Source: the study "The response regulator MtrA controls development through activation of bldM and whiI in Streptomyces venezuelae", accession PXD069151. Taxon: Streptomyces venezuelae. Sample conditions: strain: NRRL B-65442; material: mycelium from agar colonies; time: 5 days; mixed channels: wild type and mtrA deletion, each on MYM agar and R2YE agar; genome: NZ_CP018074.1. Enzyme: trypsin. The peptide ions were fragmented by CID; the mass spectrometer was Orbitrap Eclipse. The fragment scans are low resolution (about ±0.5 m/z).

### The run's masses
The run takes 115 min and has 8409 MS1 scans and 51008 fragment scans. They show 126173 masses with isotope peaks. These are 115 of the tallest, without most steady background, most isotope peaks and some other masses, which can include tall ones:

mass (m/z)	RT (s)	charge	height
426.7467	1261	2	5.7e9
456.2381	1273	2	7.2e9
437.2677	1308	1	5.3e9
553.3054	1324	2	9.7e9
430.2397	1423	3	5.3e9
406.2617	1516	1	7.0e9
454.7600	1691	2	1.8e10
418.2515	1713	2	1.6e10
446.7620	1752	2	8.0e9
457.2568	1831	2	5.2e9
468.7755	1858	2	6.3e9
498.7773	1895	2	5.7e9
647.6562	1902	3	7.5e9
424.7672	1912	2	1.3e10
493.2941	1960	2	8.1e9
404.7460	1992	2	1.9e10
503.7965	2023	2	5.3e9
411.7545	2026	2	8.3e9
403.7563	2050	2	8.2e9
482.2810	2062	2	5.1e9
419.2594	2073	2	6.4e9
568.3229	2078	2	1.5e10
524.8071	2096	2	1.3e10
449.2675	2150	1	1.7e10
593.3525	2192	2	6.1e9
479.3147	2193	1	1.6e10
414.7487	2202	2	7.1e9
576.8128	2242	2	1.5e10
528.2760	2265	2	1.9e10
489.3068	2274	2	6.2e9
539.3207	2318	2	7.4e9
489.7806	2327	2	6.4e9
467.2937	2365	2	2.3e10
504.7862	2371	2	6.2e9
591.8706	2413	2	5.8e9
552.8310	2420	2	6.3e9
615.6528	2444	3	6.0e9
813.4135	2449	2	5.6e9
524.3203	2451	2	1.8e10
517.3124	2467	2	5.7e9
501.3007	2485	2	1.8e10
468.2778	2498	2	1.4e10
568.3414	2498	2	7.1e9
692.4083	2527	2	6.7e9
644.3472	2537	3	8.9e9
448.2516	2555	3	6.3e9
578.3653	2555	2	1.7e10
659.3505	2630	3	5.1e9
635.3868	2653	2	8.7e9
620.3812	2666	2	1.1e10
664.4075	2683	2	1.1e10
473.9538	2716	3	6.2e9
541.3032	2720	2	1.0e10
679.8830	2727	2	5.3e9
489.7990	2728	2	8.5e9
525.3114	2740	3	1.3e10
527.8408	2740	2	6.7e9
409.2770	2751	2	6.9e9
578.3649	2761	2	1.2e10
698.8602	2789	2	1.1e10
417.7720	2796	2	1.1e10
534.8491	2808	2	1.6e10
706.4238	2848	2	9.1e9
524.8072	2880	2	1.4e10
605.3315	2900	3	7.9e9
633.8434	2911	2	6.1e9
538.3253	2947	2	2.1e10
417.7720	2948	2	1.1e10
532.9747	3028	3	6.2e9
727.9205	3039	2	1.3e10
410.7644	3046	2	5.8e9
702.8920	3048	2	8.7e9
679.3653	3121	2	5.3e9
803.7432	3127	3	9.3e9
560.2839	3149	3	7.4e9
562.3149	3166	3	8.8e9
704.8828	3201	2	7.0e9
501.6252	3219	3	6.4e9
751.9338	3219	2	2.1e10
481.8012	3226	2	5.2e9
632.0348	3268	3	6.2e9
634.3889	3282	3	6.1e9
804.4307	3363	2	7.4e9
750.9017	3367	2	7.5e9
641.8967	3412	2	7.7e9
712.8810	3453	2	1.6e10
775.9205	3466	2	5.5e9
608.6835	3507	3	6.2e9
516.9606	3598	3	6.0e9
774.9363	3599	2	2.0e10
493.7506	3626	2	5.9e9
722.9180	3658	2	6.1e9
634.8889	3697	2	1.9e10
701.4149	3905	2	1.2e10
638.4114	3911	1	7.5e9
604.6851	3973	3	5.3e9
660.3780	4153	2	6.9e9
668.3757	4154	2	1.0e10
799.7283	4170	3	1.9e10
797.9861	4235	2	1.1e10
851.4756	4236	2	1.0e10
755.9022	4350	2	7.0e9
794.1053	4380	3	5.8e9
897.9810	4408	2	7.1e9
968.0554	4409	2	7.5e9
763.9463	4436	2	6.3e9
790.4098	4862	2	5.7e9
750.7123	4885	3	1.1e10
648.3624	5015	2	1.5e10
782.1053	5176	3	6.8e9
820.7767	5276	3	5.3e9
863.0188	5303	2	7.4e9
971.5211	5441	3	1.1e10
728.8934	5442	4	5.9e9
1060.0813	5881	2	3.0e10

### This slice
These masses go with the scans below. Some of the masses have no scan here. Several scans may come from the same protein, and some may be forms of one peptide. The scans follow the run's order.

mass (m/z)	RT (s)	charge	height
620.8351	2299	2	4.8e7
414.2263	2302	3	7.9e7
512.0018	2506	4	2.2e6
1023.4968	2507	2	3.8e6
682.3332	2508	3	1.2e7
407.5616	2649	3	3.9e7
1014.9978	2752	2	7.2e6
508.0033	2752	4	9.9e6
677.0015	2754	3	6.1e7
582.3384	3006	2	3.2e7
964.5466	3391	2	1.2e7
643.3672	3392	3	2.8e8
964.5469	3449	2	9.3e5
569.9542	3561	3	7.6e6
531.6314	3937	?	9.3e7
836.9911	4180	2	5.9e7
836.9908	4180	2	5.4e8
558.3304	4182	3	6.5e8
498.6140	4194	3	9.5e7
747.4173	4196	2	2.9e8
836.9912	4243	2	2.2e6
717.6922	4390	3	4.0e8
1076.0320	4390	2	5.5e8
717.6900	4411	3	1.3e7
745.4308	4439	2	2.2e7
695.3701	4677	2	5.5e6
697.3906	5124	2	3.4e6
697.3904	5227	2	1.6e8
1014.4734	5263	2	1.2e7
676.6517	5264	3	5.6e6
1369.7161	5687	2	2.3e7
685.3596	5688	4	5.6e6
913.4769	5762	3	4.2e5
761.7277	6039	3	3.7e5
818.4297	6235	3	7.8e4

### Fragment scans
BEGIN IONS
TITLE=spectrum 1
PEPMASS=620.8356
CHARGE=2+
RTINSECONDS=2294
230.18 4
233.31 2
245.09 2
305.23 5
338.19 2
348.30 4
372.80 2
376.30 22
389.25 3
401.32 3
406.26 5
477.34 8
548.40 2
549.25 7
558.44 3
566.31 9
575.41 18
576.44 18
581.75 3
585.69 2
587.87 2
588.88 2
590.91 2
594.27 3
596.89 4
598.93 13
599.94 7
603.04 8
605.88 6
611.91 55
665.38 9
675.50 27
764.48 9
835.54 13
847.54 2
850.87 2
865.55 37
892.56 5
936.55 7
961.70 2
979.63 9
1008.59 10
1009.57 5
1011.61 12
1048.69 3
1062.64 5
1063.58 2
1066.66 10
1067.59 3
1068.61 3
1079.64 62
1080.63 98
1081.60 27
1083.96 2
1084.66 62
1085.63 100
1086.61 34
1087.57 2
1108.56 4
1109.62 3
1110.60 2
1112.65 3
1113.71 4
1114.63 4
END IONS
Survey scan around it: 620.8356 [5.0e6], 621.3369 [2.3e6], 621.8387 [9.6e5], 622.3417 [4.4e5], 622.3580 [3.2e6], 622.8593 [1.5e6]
First choice: [TMTpro]-ATVVC[Carbamidomethyl]GSSR
Match probability: 0.99
Competing matches: -
From: Beta sliding clamp (DEJ46_19825, A0A5P1ZN92)
Fragment matches:
m/z 406.26: y4
m/z 566.31: y5
m/z 665.38: y6
m/z 764.48: y7
m/z 865.55: y8
m/z 376.30: b1
m/z 477.34: b2
m/z 576.44: b3
m/z 675.50: b4
m/z 835.54: b5
m/z 892.56: b6
m/z 979.63: b7
m/z 1066.66: b8
m/z 389.25: y4-17
m/z 549.25: y5-17
m/z 847.54: y8-18
m/z 558.44: b3-18
m/z 961.70: b7-18
m/z 1048.69: b8-18
m/z 348.30: a1
m/z 548.40: a3
m/z 611.91: precursor-18^2
m/z 1067.59: b8 M+1

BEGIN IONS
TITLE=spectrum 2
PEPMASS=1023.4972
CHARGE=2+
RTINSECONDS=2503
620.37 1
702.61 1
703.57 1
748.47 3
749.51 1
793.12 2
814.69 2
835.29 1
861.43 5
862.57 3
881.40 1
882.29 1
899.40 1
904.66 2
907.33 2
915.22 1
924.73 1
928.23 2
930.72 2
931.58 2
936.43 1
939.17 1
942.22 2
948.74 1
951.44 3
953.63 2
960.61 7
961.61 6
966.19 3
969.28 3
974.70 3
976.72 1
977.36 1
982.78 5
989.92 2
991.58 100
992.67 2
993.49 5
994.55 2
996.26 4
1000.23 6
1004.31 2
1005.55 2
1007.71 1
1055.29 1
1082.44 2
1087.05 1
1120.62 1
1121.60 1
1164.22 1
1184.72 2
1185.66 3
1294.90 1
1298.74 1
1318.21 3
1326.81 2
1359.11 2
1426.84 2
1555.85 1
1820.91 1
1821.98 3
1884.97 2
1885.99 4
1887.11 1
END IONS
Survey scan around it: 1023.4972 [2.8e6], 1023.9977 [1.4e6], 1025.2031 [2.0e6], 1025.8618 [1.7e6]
First choice: [TMTpro]-GEEGAIC[Carbamidomethyl]PPTAQHAM[Oxidation]R with an M+1 precursor
Match probability: 0.45
Competing matches: [TMTpro]-WEQWSHGDGADRAAR (0.15)
More than one peptide fits the precursor and some of the fragments.
From: NADH-quinone oxidoreductase subunit E (DEJ46_37105, A0A5P2B6S2), if the peptide is right
Fragment matches (top candidate):
m/z 1184.72: y10
m/z 748.47: b5
m/z 861.43: b6
m/z 993.49: a7
m/z 749.51: b5 M+1
m/z 862.57: b6 M+1

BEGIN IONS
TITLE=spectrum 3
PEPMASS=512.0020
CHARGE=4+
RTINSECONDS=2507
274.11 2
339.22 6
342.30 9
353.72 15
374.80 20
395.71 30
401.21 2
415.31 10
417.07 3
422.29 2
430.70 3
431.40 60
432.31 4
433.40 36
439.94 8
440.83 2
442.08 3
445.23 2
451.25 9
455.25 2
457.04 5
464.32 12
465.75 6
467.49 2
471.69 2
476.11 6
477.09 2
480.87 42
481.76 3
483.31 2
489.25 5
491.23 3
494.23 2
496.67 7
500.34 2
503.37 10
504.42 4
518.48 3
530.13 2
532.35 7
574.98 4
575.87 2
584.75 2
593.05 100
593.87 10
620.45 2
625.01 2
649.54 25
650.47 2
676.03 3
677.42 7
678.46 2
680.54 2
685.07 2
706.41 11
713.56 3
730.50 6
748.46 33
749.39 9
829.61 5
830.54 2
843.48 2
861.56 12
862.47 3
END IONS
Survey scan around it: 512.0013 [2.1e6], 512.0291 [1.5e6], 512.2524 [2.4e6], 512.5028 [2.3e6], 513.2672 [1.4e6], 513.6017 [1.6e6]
First choice: [TMTpro]-GEEGAIC[Carbamidomethyl]PPTAQHAM[Oxidation]R
Match probability: 0.99
Competing matches: -
From: NADH-quinone oxidoreductase subunit E (DEJ46_37105, A0A5P2B6S2)
Fragment matches:
m/z 464.32: y8^2
m/z 342.30: y9^3
m/z 593.05: y10^2
m/z 395.71: y10^3
m/z 649.54: y11^2
m/z 433.40: y11^3
m/z 685.07: y12^2
m/z 713.56: y13^2
m/z 491.23: b2
m/z 677.42: b4
m/z 748.46: b5
m/z 374.80: b5^2
m/z 861.56: b6
m/z 431.40: b6^2
m/z 730.50: b5-18
m/z 678.46: b4 M+1
m/z 749.39: b5 M+1

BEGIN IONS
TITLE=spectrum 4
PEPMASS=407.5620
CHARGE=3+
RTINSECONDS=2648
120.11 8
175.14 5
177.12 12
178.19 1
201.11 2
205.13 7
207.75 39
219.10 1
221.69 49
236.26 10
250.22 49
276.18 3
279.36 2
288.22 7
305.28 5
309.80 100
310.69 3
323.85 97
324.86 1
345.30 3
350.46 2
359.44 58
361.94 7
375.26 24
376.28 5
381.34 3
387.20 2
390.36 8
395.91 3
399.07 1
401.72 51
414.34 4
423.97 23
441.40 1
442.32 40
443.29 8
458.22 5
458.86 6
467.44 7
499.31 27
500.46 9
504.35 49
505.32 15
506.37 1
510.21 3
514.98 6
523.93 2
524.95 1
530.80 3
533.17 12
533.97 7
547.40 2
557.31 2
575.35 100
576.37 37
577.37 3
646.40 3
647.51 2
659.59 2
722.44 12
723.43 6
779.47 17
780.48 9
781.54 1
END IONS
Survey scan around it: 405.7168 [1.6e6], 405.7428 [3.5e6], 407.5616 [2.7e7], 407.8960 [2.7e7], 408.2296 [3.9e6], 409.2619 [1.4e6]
First choice: [TMTpro]-HGFAESLR
Match probability: 0.99
Competing matches: -
From: Tetratricopeptide repeat protein (DEJ46_08650, A0A5P2ANM5)
Fragment matches:
m/z 175.14: y1
m/z 375.26: y3
m/z 504.35: y4
m/z 575.35: y5
m/z 722.44: y6
m/z 361.94: y6^2
m/z 779.47: y7
m/z 390.36: y7^2
m/z 442.32: b1
m/z 221.69: b1^2
m/z 499.31: b2
m/z 250.22: b2^2
m/z 646.40: b3
m/z 323.85: b3^2
m/z 359.44: b4^2
m/z 423.97: b5^2
m/z 467.44: b6^2
m/z 523.93: b7^2
m/z 414.34: a1
m/z 401.72: precursor-18^3
m/z 120.11: F immonium
m/z 376.28: y3 M+1
m/z 443.29: b1 M+1
m/z 500.46: b2 M+1
m/z 505.32: y4 M+1
m/z 576.37: y5 M+1
m/z 647.51: b3 M+1
m/z 723.43: y6 M+1
m/z 780.48: y7 M+1

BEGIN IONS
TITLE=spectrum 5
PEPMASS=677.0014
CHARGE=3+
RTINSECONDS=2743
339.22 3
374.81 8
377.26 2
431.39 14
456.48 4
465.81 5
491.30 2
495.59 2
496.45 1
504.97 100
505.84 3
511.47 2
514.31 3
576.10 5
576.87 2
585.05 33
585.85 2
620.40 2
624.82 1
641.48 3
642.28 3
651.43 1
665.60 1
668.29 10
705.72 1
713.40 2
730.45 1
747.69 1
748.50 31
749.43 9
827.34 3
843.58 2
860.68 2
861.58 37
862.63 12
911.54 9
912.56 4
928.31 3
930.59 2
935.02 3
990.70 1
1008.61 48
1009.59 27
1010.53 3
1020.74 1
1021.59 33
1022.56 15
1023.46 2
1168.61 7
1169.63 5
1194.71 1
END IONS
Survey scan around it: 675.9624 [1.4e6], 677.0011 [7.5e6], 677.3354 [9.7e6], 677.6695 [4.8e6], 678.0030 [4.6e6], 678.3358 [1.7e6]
Against scan 3, the neutral mass is about 16.00 Da lighter. The peaks in common include scan 3's b2, b5, b6 and b6^2. Shifted by that mass, divided by the ion's charge: that scan's y8^2 to 456.48, y10^2 to 585.05, y11^2 to 641.48.
First choice: [TMTpro]-GEEGAIC[Carbamidomethyl]PPTAQHAMR
Match probability: 0.99
Competing matches: -
From: NADH-quinone oxidoreductase subunit E (DEJ46_37105, A0A5P2B6S2)
Fragment matches:
m/z 377.26: y3
m/z 514.31: y4
m/z 713.40: y6
m/z 911.54: y8
m/z 456.48: y8^2
m/z 1008.61: y9
m/z 504.97: y9^2
m/z 1168.61: y10
m/z 585.05: y10^2
m/z 641.48: y11^2
m/z 491.30: b2
m/z 620.40: b3
m/z 748.50: b5
m/z 861.58: b6
m/z 431.39: b6^2
m/z 1021.59: b7
m/z 928.31: b15^2
m/z 668.29: y12-18^2 or y12-17^2
m/z 749.43: b5 M+1
m/z 912.56: y8 M+1
m/z 1009.59: y9 M+1
m/z 1022.56: b7 M+1
m/z 1169.63: y10 M+1

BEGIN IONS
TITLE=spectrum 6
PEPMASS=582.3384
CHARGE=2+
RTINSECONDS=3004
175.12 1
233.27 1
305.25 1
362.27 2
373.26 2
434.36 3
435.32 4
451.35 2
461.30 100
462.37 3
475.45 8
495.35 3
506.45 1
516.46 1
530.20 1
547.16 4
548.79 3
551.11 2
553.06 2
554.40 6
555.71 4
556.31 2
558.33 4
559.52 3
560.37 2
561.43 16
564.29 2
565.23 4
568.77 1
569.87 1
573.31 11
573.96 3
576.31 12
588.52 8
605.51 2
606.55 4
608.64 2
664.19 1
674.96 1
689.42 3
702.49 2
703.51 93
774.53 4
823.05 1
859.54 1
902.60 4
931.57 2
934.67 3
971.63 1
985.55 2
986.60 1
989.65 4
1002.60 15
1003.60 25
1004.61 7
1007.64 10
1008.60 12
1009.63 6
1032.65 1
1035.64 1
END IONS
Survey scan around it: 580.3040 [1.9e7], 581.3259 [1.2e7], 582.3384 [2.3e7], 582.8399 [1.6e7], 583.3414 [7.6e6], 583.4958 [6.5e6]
First choice: [TMTpro]-GLLDAQSR
Match probability: 0.99
Competing matches: -
From: NAD-dependent malic enzyme (DEJ50_12320, A0A5P2D2R0)
Fragment matches:
m/z 461.30: y4
m/z 576.31: y5
m/z 689.42: y6
m/z 475.45: b2
m/z 588.52: b3
m/z 703.51: b4
m/z 774.53: b5
m/z 902.60: b6
m/z 989.65: b7
m/z 558.33: y5-18
m/z 573.31: precursor-18^2
m/z 462.37: y4 M+1

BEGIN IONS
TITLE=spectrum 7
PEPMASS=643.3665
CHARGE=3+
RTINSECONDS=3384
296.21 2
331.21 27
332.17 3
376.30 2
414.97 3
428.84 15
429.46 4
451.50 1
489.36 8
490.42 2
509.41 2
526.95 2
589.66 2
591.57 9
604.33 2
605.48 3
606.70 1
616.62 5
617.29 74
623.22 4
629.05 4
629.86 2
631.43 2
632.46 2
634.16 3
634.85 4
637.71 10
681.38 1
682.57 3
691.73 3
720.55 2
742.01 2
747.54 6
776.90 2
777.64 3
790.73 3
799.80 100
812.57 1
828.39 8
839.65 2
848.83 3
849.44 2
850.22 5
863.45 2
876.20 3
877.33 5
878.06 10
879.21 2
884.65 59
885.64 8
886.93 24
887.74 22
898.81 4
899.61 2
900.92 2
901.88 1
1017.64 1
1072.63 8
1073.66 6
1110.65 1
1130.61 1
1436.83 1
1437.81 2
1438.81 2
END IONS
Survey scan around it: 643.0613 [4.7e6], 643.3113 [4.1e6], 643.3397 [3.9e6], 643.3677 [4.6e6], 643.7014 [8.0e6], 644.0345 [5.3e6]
First choice: [TMTpro]-ALPNRPVEISTDGVR
Match probability: 0.99
Competing matches: -
From: Beta sliding clamp (DEJ46_19825, A0A5P1ZN92)
Fragment matches:
m/z 331.21: y3
m/z 747.54: y7
m/z 1072.63: y10
m/z 376.30: b1
m/z 489.36: b2
m/z 428.84: b5^2
m/z 526.95: b7^2
m/z 591.57: b8^2
m/z 742.01: b11^2
m/z 799.80: b12^2
m/z 617.29: y6-17
m/z 637.71: precursor-18^3
m/z 490.42: b2 M+1
m/z 1073.66: y10 M+1

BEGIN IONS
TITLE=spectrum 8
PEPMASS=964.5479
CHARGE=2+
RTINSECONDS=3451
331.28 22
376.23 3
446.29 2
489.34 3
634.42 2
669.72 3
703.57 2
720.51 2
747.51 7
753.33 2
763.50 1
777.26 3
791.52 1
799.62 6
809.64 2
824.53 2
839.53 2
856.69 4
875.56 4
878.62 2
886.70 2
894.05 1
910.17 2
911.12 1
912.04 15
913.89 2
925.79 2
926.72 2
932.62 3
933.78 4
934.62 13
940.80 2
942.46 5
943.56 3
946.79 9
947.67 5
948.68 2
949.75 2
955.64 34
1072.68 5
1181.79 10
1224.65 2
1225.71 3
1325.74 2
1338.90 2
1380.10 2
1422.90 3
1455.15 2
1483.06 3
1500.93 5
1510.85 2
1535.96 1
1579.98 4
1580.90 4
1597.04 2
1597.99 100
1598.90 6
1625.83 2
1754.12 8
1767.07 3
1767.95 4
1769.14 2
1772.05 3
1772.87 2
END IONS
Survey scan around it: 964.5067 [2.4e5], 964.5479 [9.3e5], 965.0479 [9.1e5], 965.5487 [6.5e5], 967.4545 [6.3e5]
The same neutral mass as scan 7, in a different charge state. Recurring here: that scan's b1, b2, b12^2, y3, y7 and y10.
First choice: [TMTpro]-ALPNRPVEISTDGVR
Match probability: 0.99
Competing matches: -
From: Beta sliding clamp (DEJ46_19825, A0A5P1ZN92)
Fragment matches:
m/z 331.28: y3
m/z 446.29: y4
m/z 634.42: y6
m/z 747.51: y7
m/z 1072.68: y10
m/z 720.51: y13^2
m/z 777.26: y14^2
m/z 376.23: b1
m/z 489.34: b2
m/z 856.69: b5
m/z 1181.79: b8
m/z 1483.06: b11
m/z 1597.99: b12
m/z 799.62: b12^2
m/z 1754.12: b14
m/z 1422.90: y13-17
m/z 839.53: b5-17
m/z 1579.98: b12-18
m/z 1580.90: b12-17
m/z 925.79: a6
m/z 955.64: precursor-18^2
m/z 1598.90: b12 M+1

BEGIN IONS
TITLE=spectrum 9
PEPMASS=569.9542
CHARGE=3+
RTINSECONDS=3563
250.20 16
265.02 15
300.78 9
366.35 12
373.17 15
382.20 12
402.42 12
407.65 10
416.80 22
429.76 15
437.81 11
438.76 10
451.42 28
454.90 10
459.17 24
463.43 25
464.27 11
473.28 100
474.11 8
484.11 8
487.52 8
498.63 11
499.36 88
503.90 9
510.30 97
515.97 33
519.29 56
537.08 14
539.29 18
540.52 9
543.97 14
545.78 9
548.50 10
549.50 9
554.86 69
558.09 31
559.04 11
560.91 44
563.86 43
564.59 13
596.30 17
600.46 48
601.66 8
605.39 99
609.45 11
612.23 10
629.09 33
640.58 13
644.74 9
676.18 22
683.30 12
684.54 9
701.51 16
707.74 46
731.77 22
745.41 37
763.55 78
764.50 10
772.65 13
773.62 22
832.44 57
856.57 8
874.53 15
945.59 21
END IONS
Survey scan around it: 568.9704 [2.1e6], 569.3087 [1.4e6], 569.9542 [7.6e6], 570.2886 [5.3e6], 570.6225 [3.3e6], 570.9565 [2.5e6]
First choice: NRDDLSMIYTPGVAR
Match probability: 0.99
Competing matches: -
From: NAD-dependent malic enzyme (DEJ50_12320, A0A5P2D2R0)
Fragment matches:
m/z 402.42: y4
m/z 499.36: y5
m/z 250.20: y5^2
m/z 600.46: y6
m/z 300.78: y6^2
m/z 763.55: y7
m/z 832.44: b7
m/z 416.80: b7^2
m/z 945.59: b8
m/z 473.28: b8^2
m/z 554.86: b9^2
m/z 605.39: b10^2
m/z 764.50: y7 M+1

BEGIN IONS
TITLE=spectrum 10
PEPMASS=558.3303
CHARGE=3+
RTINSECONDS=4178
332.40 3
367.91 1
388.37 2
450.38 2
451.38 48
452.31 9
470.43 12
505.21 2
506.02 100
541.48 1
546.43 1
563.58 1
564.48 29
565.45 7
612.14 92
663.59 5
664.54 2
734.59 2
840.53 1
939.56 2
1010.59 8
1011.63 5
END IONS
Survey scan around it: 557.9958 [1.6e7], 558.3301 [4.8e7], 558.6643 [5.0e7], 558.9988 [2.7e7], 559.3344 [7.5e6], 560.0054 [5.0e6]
First choice: [TMTpro]-AEGYDVAVIK[TMTpro]
Match probability: 0.99
Competing matches: -
From: Protease (DEJ48_19945, A0A5P2BZI7)
Fragment matches:
m/z 451.38: y1
m/z 564.48: y2
m/z 663.59: y3
m/z 332.40: y3^2
m/z 734.59: y4
m/z 840.53: b5
m/z 939.56: b6
m/z 470.43: b6^2
m/z 1010.59: b7
m/z 506.02: b7^2
m/z 612.14: b9^2
m/z 452.31: y1 M+1
m/z 565.45: y2 M+1
m/z 664.54: y3 M+1
m/z 1011.63: b7 M+1

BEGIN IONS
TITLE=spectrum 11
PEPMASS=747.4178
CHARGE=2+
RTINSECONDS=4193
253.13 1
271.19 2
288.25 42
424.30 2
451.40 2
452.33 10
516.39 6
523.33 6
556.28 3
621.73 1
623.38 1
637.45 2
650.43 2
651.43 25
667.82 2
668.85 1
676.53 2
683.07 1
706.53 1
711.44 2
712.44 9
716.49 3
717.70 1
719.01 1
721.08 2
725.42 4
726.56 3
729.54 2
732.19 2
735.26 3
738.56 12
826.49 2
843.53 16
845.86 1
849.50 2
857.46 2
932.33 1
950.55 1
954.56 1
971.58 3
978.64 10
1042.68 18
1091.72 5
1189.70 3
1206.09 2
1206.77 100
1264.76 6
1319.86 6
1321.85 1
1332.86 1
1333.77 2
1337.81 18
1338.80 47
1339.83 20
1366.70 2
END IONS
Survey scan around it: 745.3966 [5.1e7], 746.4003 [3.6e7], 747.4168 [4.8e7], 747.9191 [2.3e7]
First choice: [TMTpro]-FAQPTELDLR
Match probability: 0.99
Competing matches: -
From: maltose alpha-D-glucosyltransferase (treS, A0A5P2B6S5)
Fragment matches:
m/z 288.25: y2
m/z 516.39: y4
m/z 843.53: y7
m/z 971.58: y8
m/z 1042.68: y9
m/z 452.33: b1
m/z 523.33: b2
m/z 651.43: b3
m/z 849.50: b5
m/z 978.64: b6
m/z 1091.72: b7
m/z 1206.77: b8
m/z 1319.86: b9
m/z 729.54: y6-17
m/z 1189.70: b8-17
m/z 424.30: a1
m/z 738.56: precursor-18^2

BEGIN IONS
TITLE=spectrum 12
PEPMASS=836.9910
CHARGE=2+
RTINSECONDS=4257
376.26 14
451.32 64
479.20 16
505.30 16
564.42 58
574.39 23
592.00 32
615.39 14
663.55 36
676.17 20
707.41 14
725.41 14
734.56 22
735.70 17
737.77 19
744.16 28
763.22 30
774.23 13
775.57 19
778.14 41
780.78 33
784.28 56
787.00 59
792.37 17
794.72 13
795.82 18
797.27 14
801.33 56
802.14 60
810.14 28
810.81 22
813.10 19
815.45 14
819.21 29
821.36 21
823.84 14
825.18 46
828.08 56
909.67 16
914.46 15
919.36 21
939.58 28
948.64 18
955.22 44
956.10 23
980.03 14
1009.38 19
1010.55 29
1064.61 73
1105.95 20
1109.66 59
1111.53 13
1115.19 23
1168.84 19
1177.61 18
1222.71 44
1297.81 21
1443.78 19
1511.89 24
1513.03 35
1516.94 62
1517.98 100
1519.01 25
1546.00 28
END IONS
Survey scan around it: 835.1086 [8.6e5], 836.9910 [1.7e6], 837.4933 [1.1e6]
Same neutral mass as scan 10, in a different charge state. The peaks in common include scan 10's b6, b7, y1, y2, y3 and y4.
First choice: [TMTpro]-AEGYDVAVIK[TMTpro]
Match probability: 0.99
Competing matches: -
From: Protease (DEJ48_19945, A0A5P2BZI7)
Fragment matches:
m/z 451.32: y1
m/z 564.42: y2
m/z 663.55: y3
m/z 734.56: y4
m/z 948.64: y6
m/z 1168.84: y8
m/z 1297.81: y9
m/z 376.26: b1
m/z 505.30: b2
m/z 725.41: b4
m/z 939.58: b6
m/z 1010.55: b7
m/z 1109.66: b8
m/z 1222.71: b9
m/z 707.41: b4-18
m/z 828.08: precursor-18^2

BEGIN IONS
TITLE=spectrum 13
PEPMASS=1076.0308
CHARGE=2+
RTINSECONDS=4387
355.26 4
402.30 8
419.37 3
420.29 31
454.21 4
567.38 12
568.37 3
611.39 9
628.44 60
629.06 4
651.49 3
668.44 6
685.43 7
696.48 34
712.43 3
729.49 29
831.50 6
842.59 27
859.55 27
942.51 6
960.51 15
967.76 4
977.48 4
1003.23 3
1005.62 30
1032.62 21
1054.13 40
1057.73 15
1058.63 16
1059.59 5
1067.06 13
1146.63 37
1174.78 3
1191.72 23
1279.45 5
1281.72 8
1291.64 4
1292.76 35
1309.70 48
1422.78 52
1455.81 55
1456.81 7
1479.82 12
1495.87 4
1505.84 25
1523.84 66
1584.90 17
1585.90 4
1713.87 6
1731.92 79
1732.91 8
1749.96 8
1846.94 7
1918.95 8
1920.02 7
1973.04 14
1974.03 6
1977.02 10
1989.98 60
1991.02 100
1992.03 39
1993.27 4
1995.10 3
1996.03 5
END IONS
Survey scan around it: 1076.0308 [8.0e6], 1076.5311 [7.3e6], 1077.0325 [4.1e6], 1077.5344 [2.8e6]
First choice: [TMTpro]-DFEYTDAYLTPEQVR
Match probability: 0.99
Competing matches: -
From: NADH-quinone oxidoreductase subunit E (DEJ46_37105, A0A5P2B6S2)
Fragment matches:
m/z 402.30: y3
m/z 628.44: y5
m/z 729.49: y6
m/z 842.59: y7
m/z 1005.62: y8
m/z 1191.72: y10
m/z 1292.76: y11
m/z 1455.81: y12
m/z 1584.90: y13
m/z 1731.92: y14
m/z 420.29: b1
m/z 567.38: b2
m/z 696.48: b3
m/z 859.55: b4
m/z 960.51: b5
m/z 1146.63: b7
m/z 1309.70: b8
m/z 1422.78: b9
m/z 1523.84: b10
m/z 1749.96: b12
m/z 1977.02: b14
m/z 611.39: y5-17
m/z 712.43: y6-17
m/z 1058.63: y9-18
m/z 1174.78: y10-17
m/z 1713.87: y14-18
m/z 942.51: b5-18
m/z 1057.73: b6-18
m/z 1291.64: b8-18
m/z 1505.84: b10-18
m/z 668.44: a3
m/z 831.50: a4
m/z 1281.72: a8
m/z 1495.87: a10
m/z 1067.06: precursor-18^2
m/z 568.37: b2 M+1
m/z 1456.81: y12 M+1
m/z 1585.90: y13 M+1
m/z 1732.91: y14 M+1

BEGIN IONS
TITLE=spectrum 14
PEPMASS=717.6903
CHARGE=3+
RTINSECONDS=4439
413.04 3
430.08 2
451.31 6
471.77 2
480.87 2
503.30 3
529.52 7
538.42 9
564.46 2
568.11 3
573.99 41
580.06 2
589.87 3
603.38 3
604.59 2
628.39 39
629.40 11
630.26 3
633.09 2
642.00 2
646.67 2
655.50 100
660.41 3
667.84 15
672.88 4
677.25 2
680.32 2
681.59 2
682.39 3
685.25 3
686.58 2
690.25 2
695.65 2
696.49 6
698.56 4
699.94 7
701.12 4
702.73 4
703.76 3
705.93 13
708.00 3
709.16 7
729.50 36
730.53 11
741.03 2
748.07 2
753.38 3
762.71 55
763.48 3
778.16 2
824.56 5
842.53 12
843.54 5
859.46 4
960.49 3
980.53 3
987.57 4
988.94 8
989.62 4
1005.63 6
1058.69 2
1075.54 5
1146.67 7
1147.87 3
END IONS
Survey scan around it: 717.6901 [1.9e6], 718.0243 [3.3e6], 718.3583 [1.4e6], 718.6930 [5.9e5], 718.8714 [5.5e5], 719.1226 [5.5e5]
Same neutral mass as scan 13, in a different charge state. Shared peaks include that scan's b3, b4, b5, b7, y5, y6, y7 and y8.
First choice: [TMTpro]-DFEYTDAYLTPEQVR
Match probability: 0.99
Competing matches: -
From: NADH-quinone oxidoreductase subunit E (DEJ46_37105, A0A5P2B6S2)
Fragment matches:
m/z 628.39: y5
m/z 729.50: y6
m/z 842.53: y7
m/z 1005.63: y8
m/z 503.30: y8^2
m/z 696.49: b3
m/z 859.46: b4
m/z 960.49: b5
m/z 1075.54: b6
m/z 538.42: b6^2
m/z 1146.67: b7
m/z 573.99: b7^2
m/z 655.50: b8^2
m/z 762.71: b10^2
m/z 629.40: y5 M+1
m/z 730.53: y6 M+1
m/z 843.54: y7 M+1

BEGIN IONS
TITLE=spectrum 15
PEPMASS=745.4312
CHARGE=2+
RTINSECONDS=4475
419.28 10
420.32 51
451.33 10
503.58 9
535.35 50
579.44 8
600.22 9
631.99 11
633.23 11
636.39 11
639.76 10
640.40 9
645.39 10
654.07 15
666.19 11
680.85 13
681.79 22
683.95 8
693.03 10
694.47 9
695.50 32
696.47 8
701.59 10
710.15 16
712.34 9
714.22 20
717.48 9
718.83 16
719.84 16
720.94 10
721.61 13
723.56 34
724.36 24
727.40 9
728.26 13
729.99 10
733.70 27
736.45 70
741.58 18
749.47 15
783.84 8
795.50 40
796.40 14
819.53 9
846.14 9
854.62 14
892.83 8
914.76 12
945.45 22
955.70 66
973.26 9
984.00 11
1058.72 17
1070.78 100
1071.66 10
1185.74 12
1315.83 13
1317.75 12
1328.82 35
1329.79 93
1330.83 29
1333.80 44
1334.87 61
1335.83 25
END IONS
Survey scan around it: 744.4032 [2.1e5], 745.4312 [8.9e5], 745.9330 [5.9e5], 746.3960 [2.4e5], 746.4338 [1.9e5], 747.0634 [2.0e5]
First choice: [TMTpro]-DDTLPVLTGVR
Match probability: 0.99
Competing matches: -
From: Beta sliding clamp (DEJ46_19825, A0A5P1ZN92)
Fragment matches:
m/z 741.58: y7
m/z 854.62: y8
m/z 955.70: y9
m/z 1070.78: y10
m/z 420.32: b1
m/z 535.35: b2
m/z 636.39: b3
m/z 749.47: b4
m/z 1058.72: b7
m/z 1315.83: b10
m/z 736.45: precursor-18^2
m/z 1071.66: y10 M+1

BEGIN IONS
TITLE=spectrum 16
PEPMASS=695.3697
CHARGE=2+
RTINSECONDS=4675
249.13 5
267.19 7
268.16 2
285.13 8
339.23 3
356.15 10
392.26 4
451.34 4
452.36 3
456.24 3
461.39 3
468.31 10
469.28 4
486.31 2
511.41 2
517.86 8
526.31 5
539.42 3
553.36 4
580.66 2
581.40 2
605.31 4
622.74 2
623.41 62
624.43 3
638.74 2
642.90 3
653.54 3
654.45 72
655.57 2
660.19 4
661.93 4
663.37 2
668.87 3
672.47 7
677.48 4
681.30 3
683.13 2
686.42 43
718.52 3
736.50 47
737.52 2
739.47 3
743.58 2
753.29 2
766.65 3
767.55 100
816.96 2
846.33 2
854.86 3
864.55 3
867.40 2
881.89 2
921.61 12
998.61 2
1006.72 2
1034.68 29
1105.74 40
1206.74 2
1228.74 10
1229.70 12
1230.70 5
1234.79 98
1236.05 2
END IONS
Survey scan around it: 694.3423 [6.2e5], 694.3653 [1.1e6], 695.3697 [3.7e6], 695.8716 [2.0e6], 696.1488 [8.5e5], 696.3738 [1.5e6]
First choice: [TMTpro]-SFDIPGLAEH
Match probability: 0.99
Competing matches: -
From: NADH-quinone oxidoreductase subunit E (DEJ46_37105, A0A5P2B6S2)
Fragment matches:
m/z 285.13: y2
m/z 356.15: y3
m/z 526.31: y5
m/z 623.41: y6
m/z 736.50: y7
m/z 998.61: y9
m/z 392.26: b1
m/z 539.42: b2
m/z 654.45: b3
m/z 767.55: b4
m/z 864.55: b5
m/z 921.61: b6
m/z 1034.68: b7
m/z 1105.74: b8
m/z 1234.79: b9
m/z 267.19: y2-18
m/z 339.23: y3-17
m/z 451.34: y4-18
m/z 605.31: y6-18
m/z 718.52: y7-18
m/z 511.41: a2
m/z 739.47: a4
m/z 1006.72: a7
m/z 1206.74: a9
m/z 686.42: precursor-18^2
m/z 624.43: y6 M+1
m/z 655.57: b3 M+1
m/z 737.52: y7 M+1

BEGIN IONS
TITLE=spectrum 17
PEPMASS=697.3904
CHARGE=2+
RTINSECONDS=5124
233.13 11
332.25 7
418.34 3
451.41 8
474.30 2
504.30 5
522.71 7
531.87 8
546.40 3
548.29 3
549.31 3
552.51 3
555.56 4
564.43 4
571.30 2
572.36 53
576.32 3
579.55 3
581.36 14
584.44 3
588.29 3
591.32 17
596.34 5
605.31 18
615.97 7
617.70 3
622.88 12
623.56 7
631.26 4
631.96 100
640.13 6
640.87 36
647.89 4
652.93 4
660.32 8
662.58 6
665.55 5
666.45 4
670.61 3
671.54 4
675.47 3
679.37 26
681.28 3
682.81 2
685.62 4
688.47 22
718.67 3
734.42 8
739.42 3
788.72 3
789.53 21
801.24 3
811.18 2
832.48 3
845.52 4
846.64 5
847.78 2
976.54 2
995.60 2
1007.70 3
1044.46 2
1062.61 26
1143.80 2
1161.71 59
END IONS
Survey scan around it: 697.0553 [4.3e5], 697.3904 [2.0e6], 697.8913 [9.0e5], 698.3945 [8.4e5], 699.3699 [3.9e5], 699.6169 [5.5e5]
First choice: [TMTpro]-IEIEGDTVTL
Match probability: 0.99
Competing matches: -
From: Beta sliding clamp (DEJ46_19825, A0A5P1ZN92)
Fragment matches:
m/z 233.13: y2
m/z 332.25: y3
m/z 548.29: y5
m/z 605.31: y6
m/z 734.42: y7
m/z 976.54: y9
m/z 418.34: b1
m/z 789.53: b4
m/z 846.64: b5
m/z 1062.61: b7
m/z 1161.71: b8
m/z 688.47: precursor-18^2
m/z 847.78: b5 M+1

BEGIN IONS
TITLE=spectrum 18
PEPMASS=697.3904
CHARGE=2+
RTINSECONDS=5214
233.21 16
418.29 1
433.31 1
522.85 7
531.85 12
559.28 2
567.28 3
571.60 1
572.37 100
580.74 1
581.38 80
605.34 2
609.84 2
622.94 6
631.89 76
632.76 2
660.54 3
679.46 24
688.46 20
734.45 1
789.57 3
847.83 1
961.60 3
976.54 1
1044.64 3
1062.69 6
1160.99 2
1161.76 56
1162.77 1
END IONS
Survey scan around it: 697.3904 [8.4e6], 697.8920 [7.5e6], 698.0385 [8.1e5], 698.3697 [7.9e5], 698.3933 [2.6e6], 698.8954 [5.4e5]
Same precursor as scan 17, but 2 min later. Recurring here: scan 17's b4, b7, b8 and y2.
First choice: [TMTpro]-IEIEGDTVTL
Match probability: 0.99
Competing matches: -
From: Beta sliding clamp (DEJ46_19825, A0A5P1ZN92)
Fragment matches:
m/z 233.21: y2
m/z 433.31: y4
m/z 660.54: b3
m/z 789.57: b4
m/z 961.60: b6
m/z 1062.69: b7
m/z 1161.76: b8
m/z 1044.64: b7-18
m/z 688.46: precursor-18^2
m/z 1162.77: b8 M+1

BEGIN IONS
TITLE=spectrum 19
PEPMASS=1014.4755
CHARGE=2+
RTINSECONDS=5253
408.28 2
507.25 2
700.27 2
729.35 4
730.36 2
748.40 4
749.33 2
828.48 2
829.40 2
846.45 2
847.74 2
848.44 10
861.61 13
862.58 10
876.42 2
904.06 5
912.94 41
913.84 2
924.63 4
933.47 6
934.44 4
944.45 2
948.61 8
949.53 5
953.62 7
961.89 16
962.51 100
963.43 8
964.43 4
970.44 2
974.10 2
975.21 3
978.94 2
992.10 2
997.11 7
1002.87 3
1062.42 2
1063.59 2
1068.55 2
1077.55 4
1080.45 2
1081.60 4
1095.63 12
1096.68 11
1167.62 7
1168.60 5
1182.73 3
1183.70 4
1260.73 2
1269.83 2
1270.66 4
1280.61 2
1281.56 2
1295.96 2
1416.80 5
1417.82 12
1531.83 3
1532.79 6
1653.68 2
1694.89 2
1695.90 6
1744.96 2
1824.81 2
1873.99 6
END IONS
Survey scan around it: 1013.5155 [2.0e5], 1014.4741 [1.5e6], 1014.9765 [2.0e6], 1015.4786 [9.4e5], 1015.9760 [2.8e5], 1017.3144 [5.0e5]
First choice: [TMTpro]-AEDGALSFSSFDYEVS
Match probability: 0.90
Competing matches: -
From: Beta sliding clamp (DEJ46_19825, A0A5P1ZN92)
Fragment matches:
m/z 846.45: y7
m/z 933.47: y8
m/z 1080.45: y9
m/z 1167.62: y10
m/z 1280.61: y11
m/z 748.40: b5
m/z 861.61: b6
m/z 948.61: b7
m/z 1095.63: b8
m/z 1182.73: b9
m/z 1416.80: b11
m/z 1531.83: b12
m/z 1694.89: b13
m/z 828.48: y7-18
m/z 829.40: y7-17
m/z 1077.55: b8-18
m/z 934.44: y8 M+1
m/z 949.53: b7 M+1
m/z 1096.68: b8 M+1
m/z 1168.60: y10 M+1
m/z 1281.56: y11 M+1

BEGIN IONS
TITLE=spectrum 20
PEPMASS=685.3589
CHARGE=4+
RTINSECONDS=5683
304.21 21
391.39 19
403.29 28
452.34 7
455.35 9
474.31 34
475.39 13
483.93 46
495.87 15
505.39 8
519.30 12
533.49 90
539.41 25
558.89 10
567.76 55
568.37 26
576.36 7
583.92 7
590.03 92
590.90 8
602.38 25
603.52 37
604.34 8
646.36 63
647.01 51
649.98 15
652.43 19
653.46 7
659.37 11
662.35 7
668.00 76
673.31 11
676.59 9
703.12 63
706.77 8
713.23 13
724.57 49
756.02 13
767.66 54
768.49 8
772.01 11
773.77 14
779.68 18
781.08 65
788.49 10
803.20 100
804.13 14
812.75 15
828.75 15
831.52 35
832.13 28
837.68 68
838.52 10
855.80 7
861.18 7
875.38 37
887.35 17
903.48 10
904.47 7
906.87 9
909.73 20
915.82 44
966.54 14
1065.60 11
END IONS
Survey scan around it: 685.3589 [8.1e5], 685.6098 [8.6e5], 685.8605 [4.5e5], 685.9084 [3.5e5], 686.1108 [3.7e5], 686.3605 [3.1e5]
First choice: [TMTpro]-LSFEQGVLILEAGSSDDAQAVER
Match probability: 0.99
Competing matches: -
From: Beta sliding clamp (DEJ46_19825, A0A5P1ZN92)
Fragment matches:
m/z 304.21: y2
m/z 403.29: y3
m/z 474.31: y4
m/z 602.38: y5
m/z 673.31: y6
m/z 788.49: y7
m/z 903.48: y8
m/z 452.34: y8^2
m/z 495.87: y9^2
m/z 539.41: y10^2
m/z 567.76: y11^2
m/z 603.52: y12^2
m/z 668.00: y13^2
m/z 724.57: y14^2
m/z 781.08: y15^2
m/z 837.68: y16^2
m/z 915.82: y18^2
m/z 505.39: b2
m/z 652.43: b3
m/z 966.54: b6
m/z 1065.60: b7
m/z 767.66: b11^2
m/z 803.20: b12^2
m/z 831.52: b13^2
m/z 875.38: b14^2
m/z 558.89: y11-18^2
m/z 909.73: b15-18^2 or b5
m/z 475.39: y4 M+1
m/z 653.46: b3 M+1
m/z 904.47: y8 M+1

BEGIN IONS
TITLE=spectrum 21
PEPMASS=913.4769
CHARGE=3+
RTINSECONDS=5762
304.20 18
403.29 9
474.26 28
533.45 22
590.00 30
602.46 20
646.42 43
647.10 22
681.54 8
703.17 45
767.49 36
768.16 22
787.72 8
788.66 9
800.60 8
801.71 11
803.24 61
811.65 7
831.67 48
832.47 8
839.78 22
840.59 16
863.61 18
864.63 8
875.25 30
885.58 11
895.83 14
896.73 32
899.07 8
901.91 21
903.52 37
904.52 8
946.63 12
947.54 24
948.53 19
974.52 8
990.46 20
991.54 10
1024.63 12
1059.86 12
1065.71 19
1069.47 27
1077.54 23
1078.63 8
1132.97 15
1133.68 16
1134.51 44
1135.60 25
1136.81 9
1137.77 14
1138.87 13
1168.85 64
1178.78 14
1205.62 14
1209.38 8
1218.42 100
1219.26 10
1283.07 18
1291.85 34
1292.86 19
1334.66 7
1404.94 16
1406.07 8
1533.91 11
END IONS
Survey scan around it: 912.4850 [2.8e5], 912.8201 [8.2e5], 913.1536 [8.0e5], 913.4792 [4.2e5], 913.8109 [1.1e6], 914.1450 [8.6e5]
Same neutral mass as scan 20, at another charge. The peaks in common include scan 20's b12^2, b13^2, b14^2, y2, y3, y4, y5 and y8.
First choice: [TMTpro]-LSFEQGVLILEAGSSDDAQAVER
Match probability: 0.99
Competing matches: -
From: Beta sliding clamp (DEJ46_19825, A0A5P1ZN92)
Fragment matches:
m/z 304.20: y2
m/z 403.29: y3
m/z 474.26: y4
m/z 602.46: y5
m/z 903.52: y8
m/z 990.46: y9
m/z 1077.54: y10
m/z 1134.51: y11
m/z 1205.62: y12
m/z 1334.66: y13
m/z 1065.71: b7
m/z 533.45: b7^2
m/z 1178.78: b8
m/z 590.00: b8^2
m/z 1291.85: b9
m/z 646.42: b9^2
m/z 1404.94: b10
m/z 703.17: b10^2
m/z 1533.91: b11
m/z 767.49: b11^2
m/z 803.24: b12^2
m/z 831.67: b13^2
m/z 875.25: b14^2
m/z 1069.47: b18^2
m/z 1168.85: b20^2
m/z 1218.42: b21^2
m/z 1283.07: b22^2
m/z 1024.63: b17-18^2
m/z 1209.38: b21-18^2
m/z 904.52: y8 M+1
m/z 991.54: y9 M+1
m/z 1078.63: y10 M+1
m/z 1135.60: y11 M+1
m/z 1292.86: b9 M+1
m/z 1406.07: b10 M+1

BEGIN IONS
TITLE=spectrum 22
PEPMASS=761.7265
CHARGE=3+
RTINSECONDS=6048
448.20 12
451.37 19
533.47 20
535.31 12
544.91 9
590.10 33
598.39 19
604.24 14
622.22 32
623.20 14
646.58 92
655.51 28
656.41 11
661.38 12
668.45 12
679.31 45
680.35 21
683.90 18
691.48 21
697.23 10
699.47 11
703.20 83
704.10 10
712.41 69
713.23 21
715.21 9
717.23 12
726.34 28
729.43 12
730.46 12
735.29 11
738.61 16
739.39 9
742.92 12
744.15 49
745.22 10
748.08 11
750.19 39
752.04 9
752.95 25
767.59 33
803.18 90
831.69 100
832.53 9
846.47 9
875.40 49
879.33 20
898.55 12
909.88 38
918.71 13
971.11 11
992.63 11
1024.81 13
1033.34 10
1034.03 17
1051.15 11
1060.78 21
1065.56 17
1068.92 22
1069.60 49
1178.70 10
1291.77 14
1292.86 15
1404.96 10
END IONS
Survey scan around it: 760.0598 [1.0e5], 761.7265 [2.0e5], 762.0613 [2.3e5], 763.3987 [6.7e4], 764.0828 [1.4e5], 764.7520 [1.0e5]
Compared with scan 20, this peptide measures about 455.25 Da lighter. Recurring here: scan 20's b7, b11^2, b12^2, b13^2 and b14^2. Moved by the same mass: scan 20's y8 to 448.20 (y4 here).
First choice: [TMTpro]-LSFEQGVLILEAGSSDDAQ
Match probability: 0.90
Competing matches: -
From: Beta sliding clamp (DEJ46_19825, A0A5P1ZN92)
Fragment matches:
m/z 448.20: y4
m/z 535.31: y5
m/z 622.22: y6
m/z 679.31: y7
m/z 750.19: y8
m/z 879.33: y9
m/z 1065.56: b7
m/z 1178.70: b8
m/z 1291.77: b9
m/z 646.58: b9^2
m/z 1404.96: b10
m/z 703.20: b10^2
m/z 767.59: b11^2
m/z 803.18: b12^2
m/z 831.69: b13^2
m/z 875.40: b14^2
m/z 918.71: b15^2
m/z 1034.03: b17^2
m/z 1068.92: b18^2
m/z 604.24: y6-18
m/z 623.20: y6 M+1
m/z 680.35: y7 M+1

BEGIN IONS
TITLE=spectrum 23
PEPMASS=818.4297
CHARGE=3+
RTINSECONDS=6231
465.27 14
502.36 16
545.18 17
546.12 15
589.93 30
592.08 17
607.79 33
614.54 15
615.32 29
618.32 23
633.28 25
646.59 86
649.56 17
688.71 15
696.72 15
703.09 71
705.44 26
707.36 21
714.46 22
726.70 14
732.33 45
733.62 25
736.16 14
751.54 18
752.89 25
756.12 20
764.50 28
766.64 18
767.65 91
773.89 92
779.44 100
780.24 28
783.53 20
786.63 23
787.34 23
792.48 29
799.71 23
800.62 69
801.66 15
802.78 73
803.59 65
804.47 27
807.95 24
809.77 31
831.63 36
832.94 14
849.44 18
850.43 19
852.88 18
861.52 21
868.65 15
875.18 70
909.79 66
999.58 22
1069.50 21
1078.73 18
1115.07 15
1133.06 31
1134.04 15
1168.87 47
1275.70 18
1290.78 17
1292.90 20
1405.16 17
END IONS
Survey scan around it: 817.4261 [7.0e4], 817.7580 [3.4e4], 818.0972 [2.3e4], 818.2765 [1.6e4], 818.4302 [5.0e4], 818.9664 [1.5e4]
Against scan 22, this peptide measures about 170.11 Da heavier. The peaks in common include scan 22's b10^2, b11^2, b13^2 and b14^2. Moved by the same mass: that scan's y4 to 618.32 (y6 here), y5 to 705.44 (y7 here), y6 to 792.48 (y8 here), y7 to 849.44 (y9 here).
First choice: [TMTpro]-LSFEQGVLILEAGSSDDAQAV
Match probability: 0.90
Competing matches: -
From: Beta sliding clamp (DEJ46_19825, A0A5P1ZN92)
Fragment matches:
m/z 618.32: y6
m/z 705.44: y7
m/z 792.48: y8
m/z 849.44: y9
m/z 1275.70: y13
m/z 703.09: b10^2
m/z 767.65: b11^2
m/z 831.63: b13^2
m/z 875.18: b14^2
m/z 1069.50: b18^2
m/z 1133.06: b19^2
m/z 1168.87: b20^2
m/z 909.79: b5 or b15-18^2

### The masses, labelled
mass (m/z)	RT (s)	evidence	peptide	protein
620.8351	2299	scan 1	[TMTpro]-ATVVC[Carbamidomethyl]GSSR	Beta sliding clamp (A0A5P1ZN92)
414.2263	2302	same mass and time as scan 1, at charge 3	[TMTpro]-ATVVC[Carbamidomethyl]GSSR	Beta sliding clamp (A0A5P1ZN92)
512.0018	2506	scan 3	[TMTpro]-GEEGAIC[Carbamidomethyl]PPTAQHAM[Oxidation]R	NADH-quinone oxidoreductase subunit E (A0A5P2B6S2)
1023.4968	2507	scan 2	[TMTpro]-GEEGAIC[Carbamidomethyl]PPTAQHAM[Oxidation]R with an M+1 precursor (only a guess)	NADH-quinone oxidoreductase subunit E (A0A5P2B6S2), if the peptide is right
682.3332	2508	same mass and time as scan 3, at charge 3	[TMTpro]-GEEGAIC[Carbamidomethyl]PPTAQHAM[Oxidation]R	NADH-quinone oxidoreductase subunit E (A0A5P2B6S2)
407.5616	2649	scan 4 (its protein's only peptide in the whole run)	[TMTpro]-HGFAESLR	Tetratricopeptide repeat protein (A0A5P2ANM5) (rests on one peptide)
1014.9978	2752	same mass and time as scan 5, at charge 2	[TMTpro]-GEEGAIC[Carbamidomethyl]PPTAQHAMR	NADH-quinone oxidoreductase subunit E (A0A5P2B6S2)
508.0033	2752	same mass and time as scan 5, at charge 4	[TMTpro]-GEEGAIC[Carbamidomethyl]PPTAQHAMR	NADH-quinone oxidoreductase subunit E (A0A5P2B6S2)
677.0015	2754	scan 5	[TMTpro]-GEEGAIC[Carbamidomethyl]PPTAQHAMR	NADH-quinone oxidoreductase subunit E (A0A5P2B6S2)
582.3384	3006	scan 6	[TMTpro]-GLLDAQSR	NAD-dependent malic enzyme (A0A5P2D2R0)
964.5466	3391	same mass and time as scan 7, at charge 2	[TMTpro]-ALPNRPVEISTDGVR	Beta sliding clamp (A0A5P1ZN92)
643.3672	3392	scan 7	[TMTpro]-ALPNRPVEISTDGVR	Beta sliding clamp (A0A5P1ZN92)
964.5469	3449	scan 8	[TMTpro]-ALPNRPVEISTDGVR	Beta sliding clamp (A0A5P1ZN92)
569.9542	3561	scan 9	NRDDLSMIYTPGVAR	NAD-dependent malic enzyme (A0A5P2D2R0)
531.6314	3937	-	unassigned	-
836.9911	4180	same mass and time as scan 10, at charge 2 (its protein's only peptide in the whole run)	[TMTpro]-AEGYDVAVIK[TMTpro]	Protease (A0A5P2BZI7) (rests on one peptide)
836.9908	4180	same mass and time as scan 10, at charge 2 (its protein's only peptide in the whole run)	[TMTpro]-AEGYDVAVIK[TMTpro]	Protease (A0A5P2BZI7) (rests on one peptide)
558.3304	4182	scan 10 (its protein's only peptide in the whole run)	[TMTpro]-AEGYDVAVIK[TMTpro]	Protease (A0A5P2BZI7) (rests on one peptide)
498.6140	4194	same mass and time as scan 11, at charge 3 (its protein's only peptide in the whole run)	[TMTpro]-FAQPTELDLR	treS (rests on one peptide)
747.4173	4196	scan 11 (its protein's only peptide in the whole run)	[TMTpro]-FAQPTELDLR	treS (rests on one peptide)
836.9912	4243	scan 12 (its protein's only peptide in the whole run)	[TMTpro]-AEGYDVAVIK[TMTpro]	Protease (A0A5P2BZI7) (rests on one peptide)
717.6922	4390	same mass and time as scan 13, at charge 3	[TMTpro]-DFEYTDAYLTPEQVR	NADH-quinone oxidoreductase subunit E (A0A5P2B6S2)
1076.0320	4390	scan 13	[TMTpro]-DFEYTDAYLTPEQVR	NADH-quinone oxidoreductase subunit E (A0A5P2B6S2)
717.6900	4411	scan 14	[TMTpro]-DFEYTDAYLTPEQVR	NADH-quinone oxidoreductase subunit E (A0A5P2B6S2)
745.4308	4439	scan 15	[TMTpro]-DDTLPVLTGVR	Beta sliding clamp (A0A5P1ZN92)
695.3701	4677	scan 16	[TMTpro]-SFDIPGLAEH	NADH-quinone oxidoreductase subunit E (A0A5P2B6S2)
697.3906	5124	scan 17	[TMTpro]-IEIEGDTVTL	Beta sliding clamp (A0A5P1ZN92)
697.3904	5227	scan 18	[TMTpro]-IEIEGDTVTL	Beta sliding clamp (A0A5P1ZN92)
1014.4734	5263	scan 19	[TMTpro]-AEDGALSFSSFDYEVS	Beta sliding clamp (A0A5P1ZN92)
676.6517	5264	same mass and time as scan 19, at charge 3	[TMTpro]-AEDGALSFSSFDYEVS	Beta sliding clamp (A0A5P1ZN92)
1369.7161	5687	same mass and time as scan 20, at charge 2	[TMTpro]-LSFEQGVLILEAGSSDDAQAVER	Beta sliding clamp (A0A5P1ZN92)
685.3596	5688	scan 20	[TMTpro]-LSFEQGVLILEAGSSDDAQAVER	Beta sliding clamp (A0A5P1ZN92)
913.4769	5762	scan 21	[TMTpro]-LSFEQGVLILEAGSSDDAQAVER	Beta sliding clamp (A0A5P1ZN92)
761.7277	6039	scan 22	[TMTpro]-LSFEQGVLILEAGSSDDAQ	Beta sliding clamp (A0A5P1ZN92)
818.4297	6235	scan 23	[TMTpro]-LSFEQGVLILEAGSSDDAQAV	Beta sliding clamp (A0A5P1ZN92)

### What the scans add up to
- Scans 1, 7, 8, 15, 17, 18, 19, 20, 21, 22 and 23: 8 peptides of Beta sliding clamp (DEJ46_19825, A0A5P1ZN92). These scans cover residues 37-52, 80-103, 146-166 and 285-307 of its 376 residues.
- Scans 3, 5, 13, 14 and 16: 3 peptides of NADH-quinone oxidoreductase subunit E (DEJ46_37105, A0A5P2B6S2). These scans cover residues 117-126, 314-329 and 430-444 of its 458 residues. Scan 2 may belong here too.
- Scans 6 and 9: 2 peptides of NAD-dependent malic enzyme (DEJ50_12320, A0A5P2D2R0). These scans cover residues 106-120 and 408-415 of its 478 residues.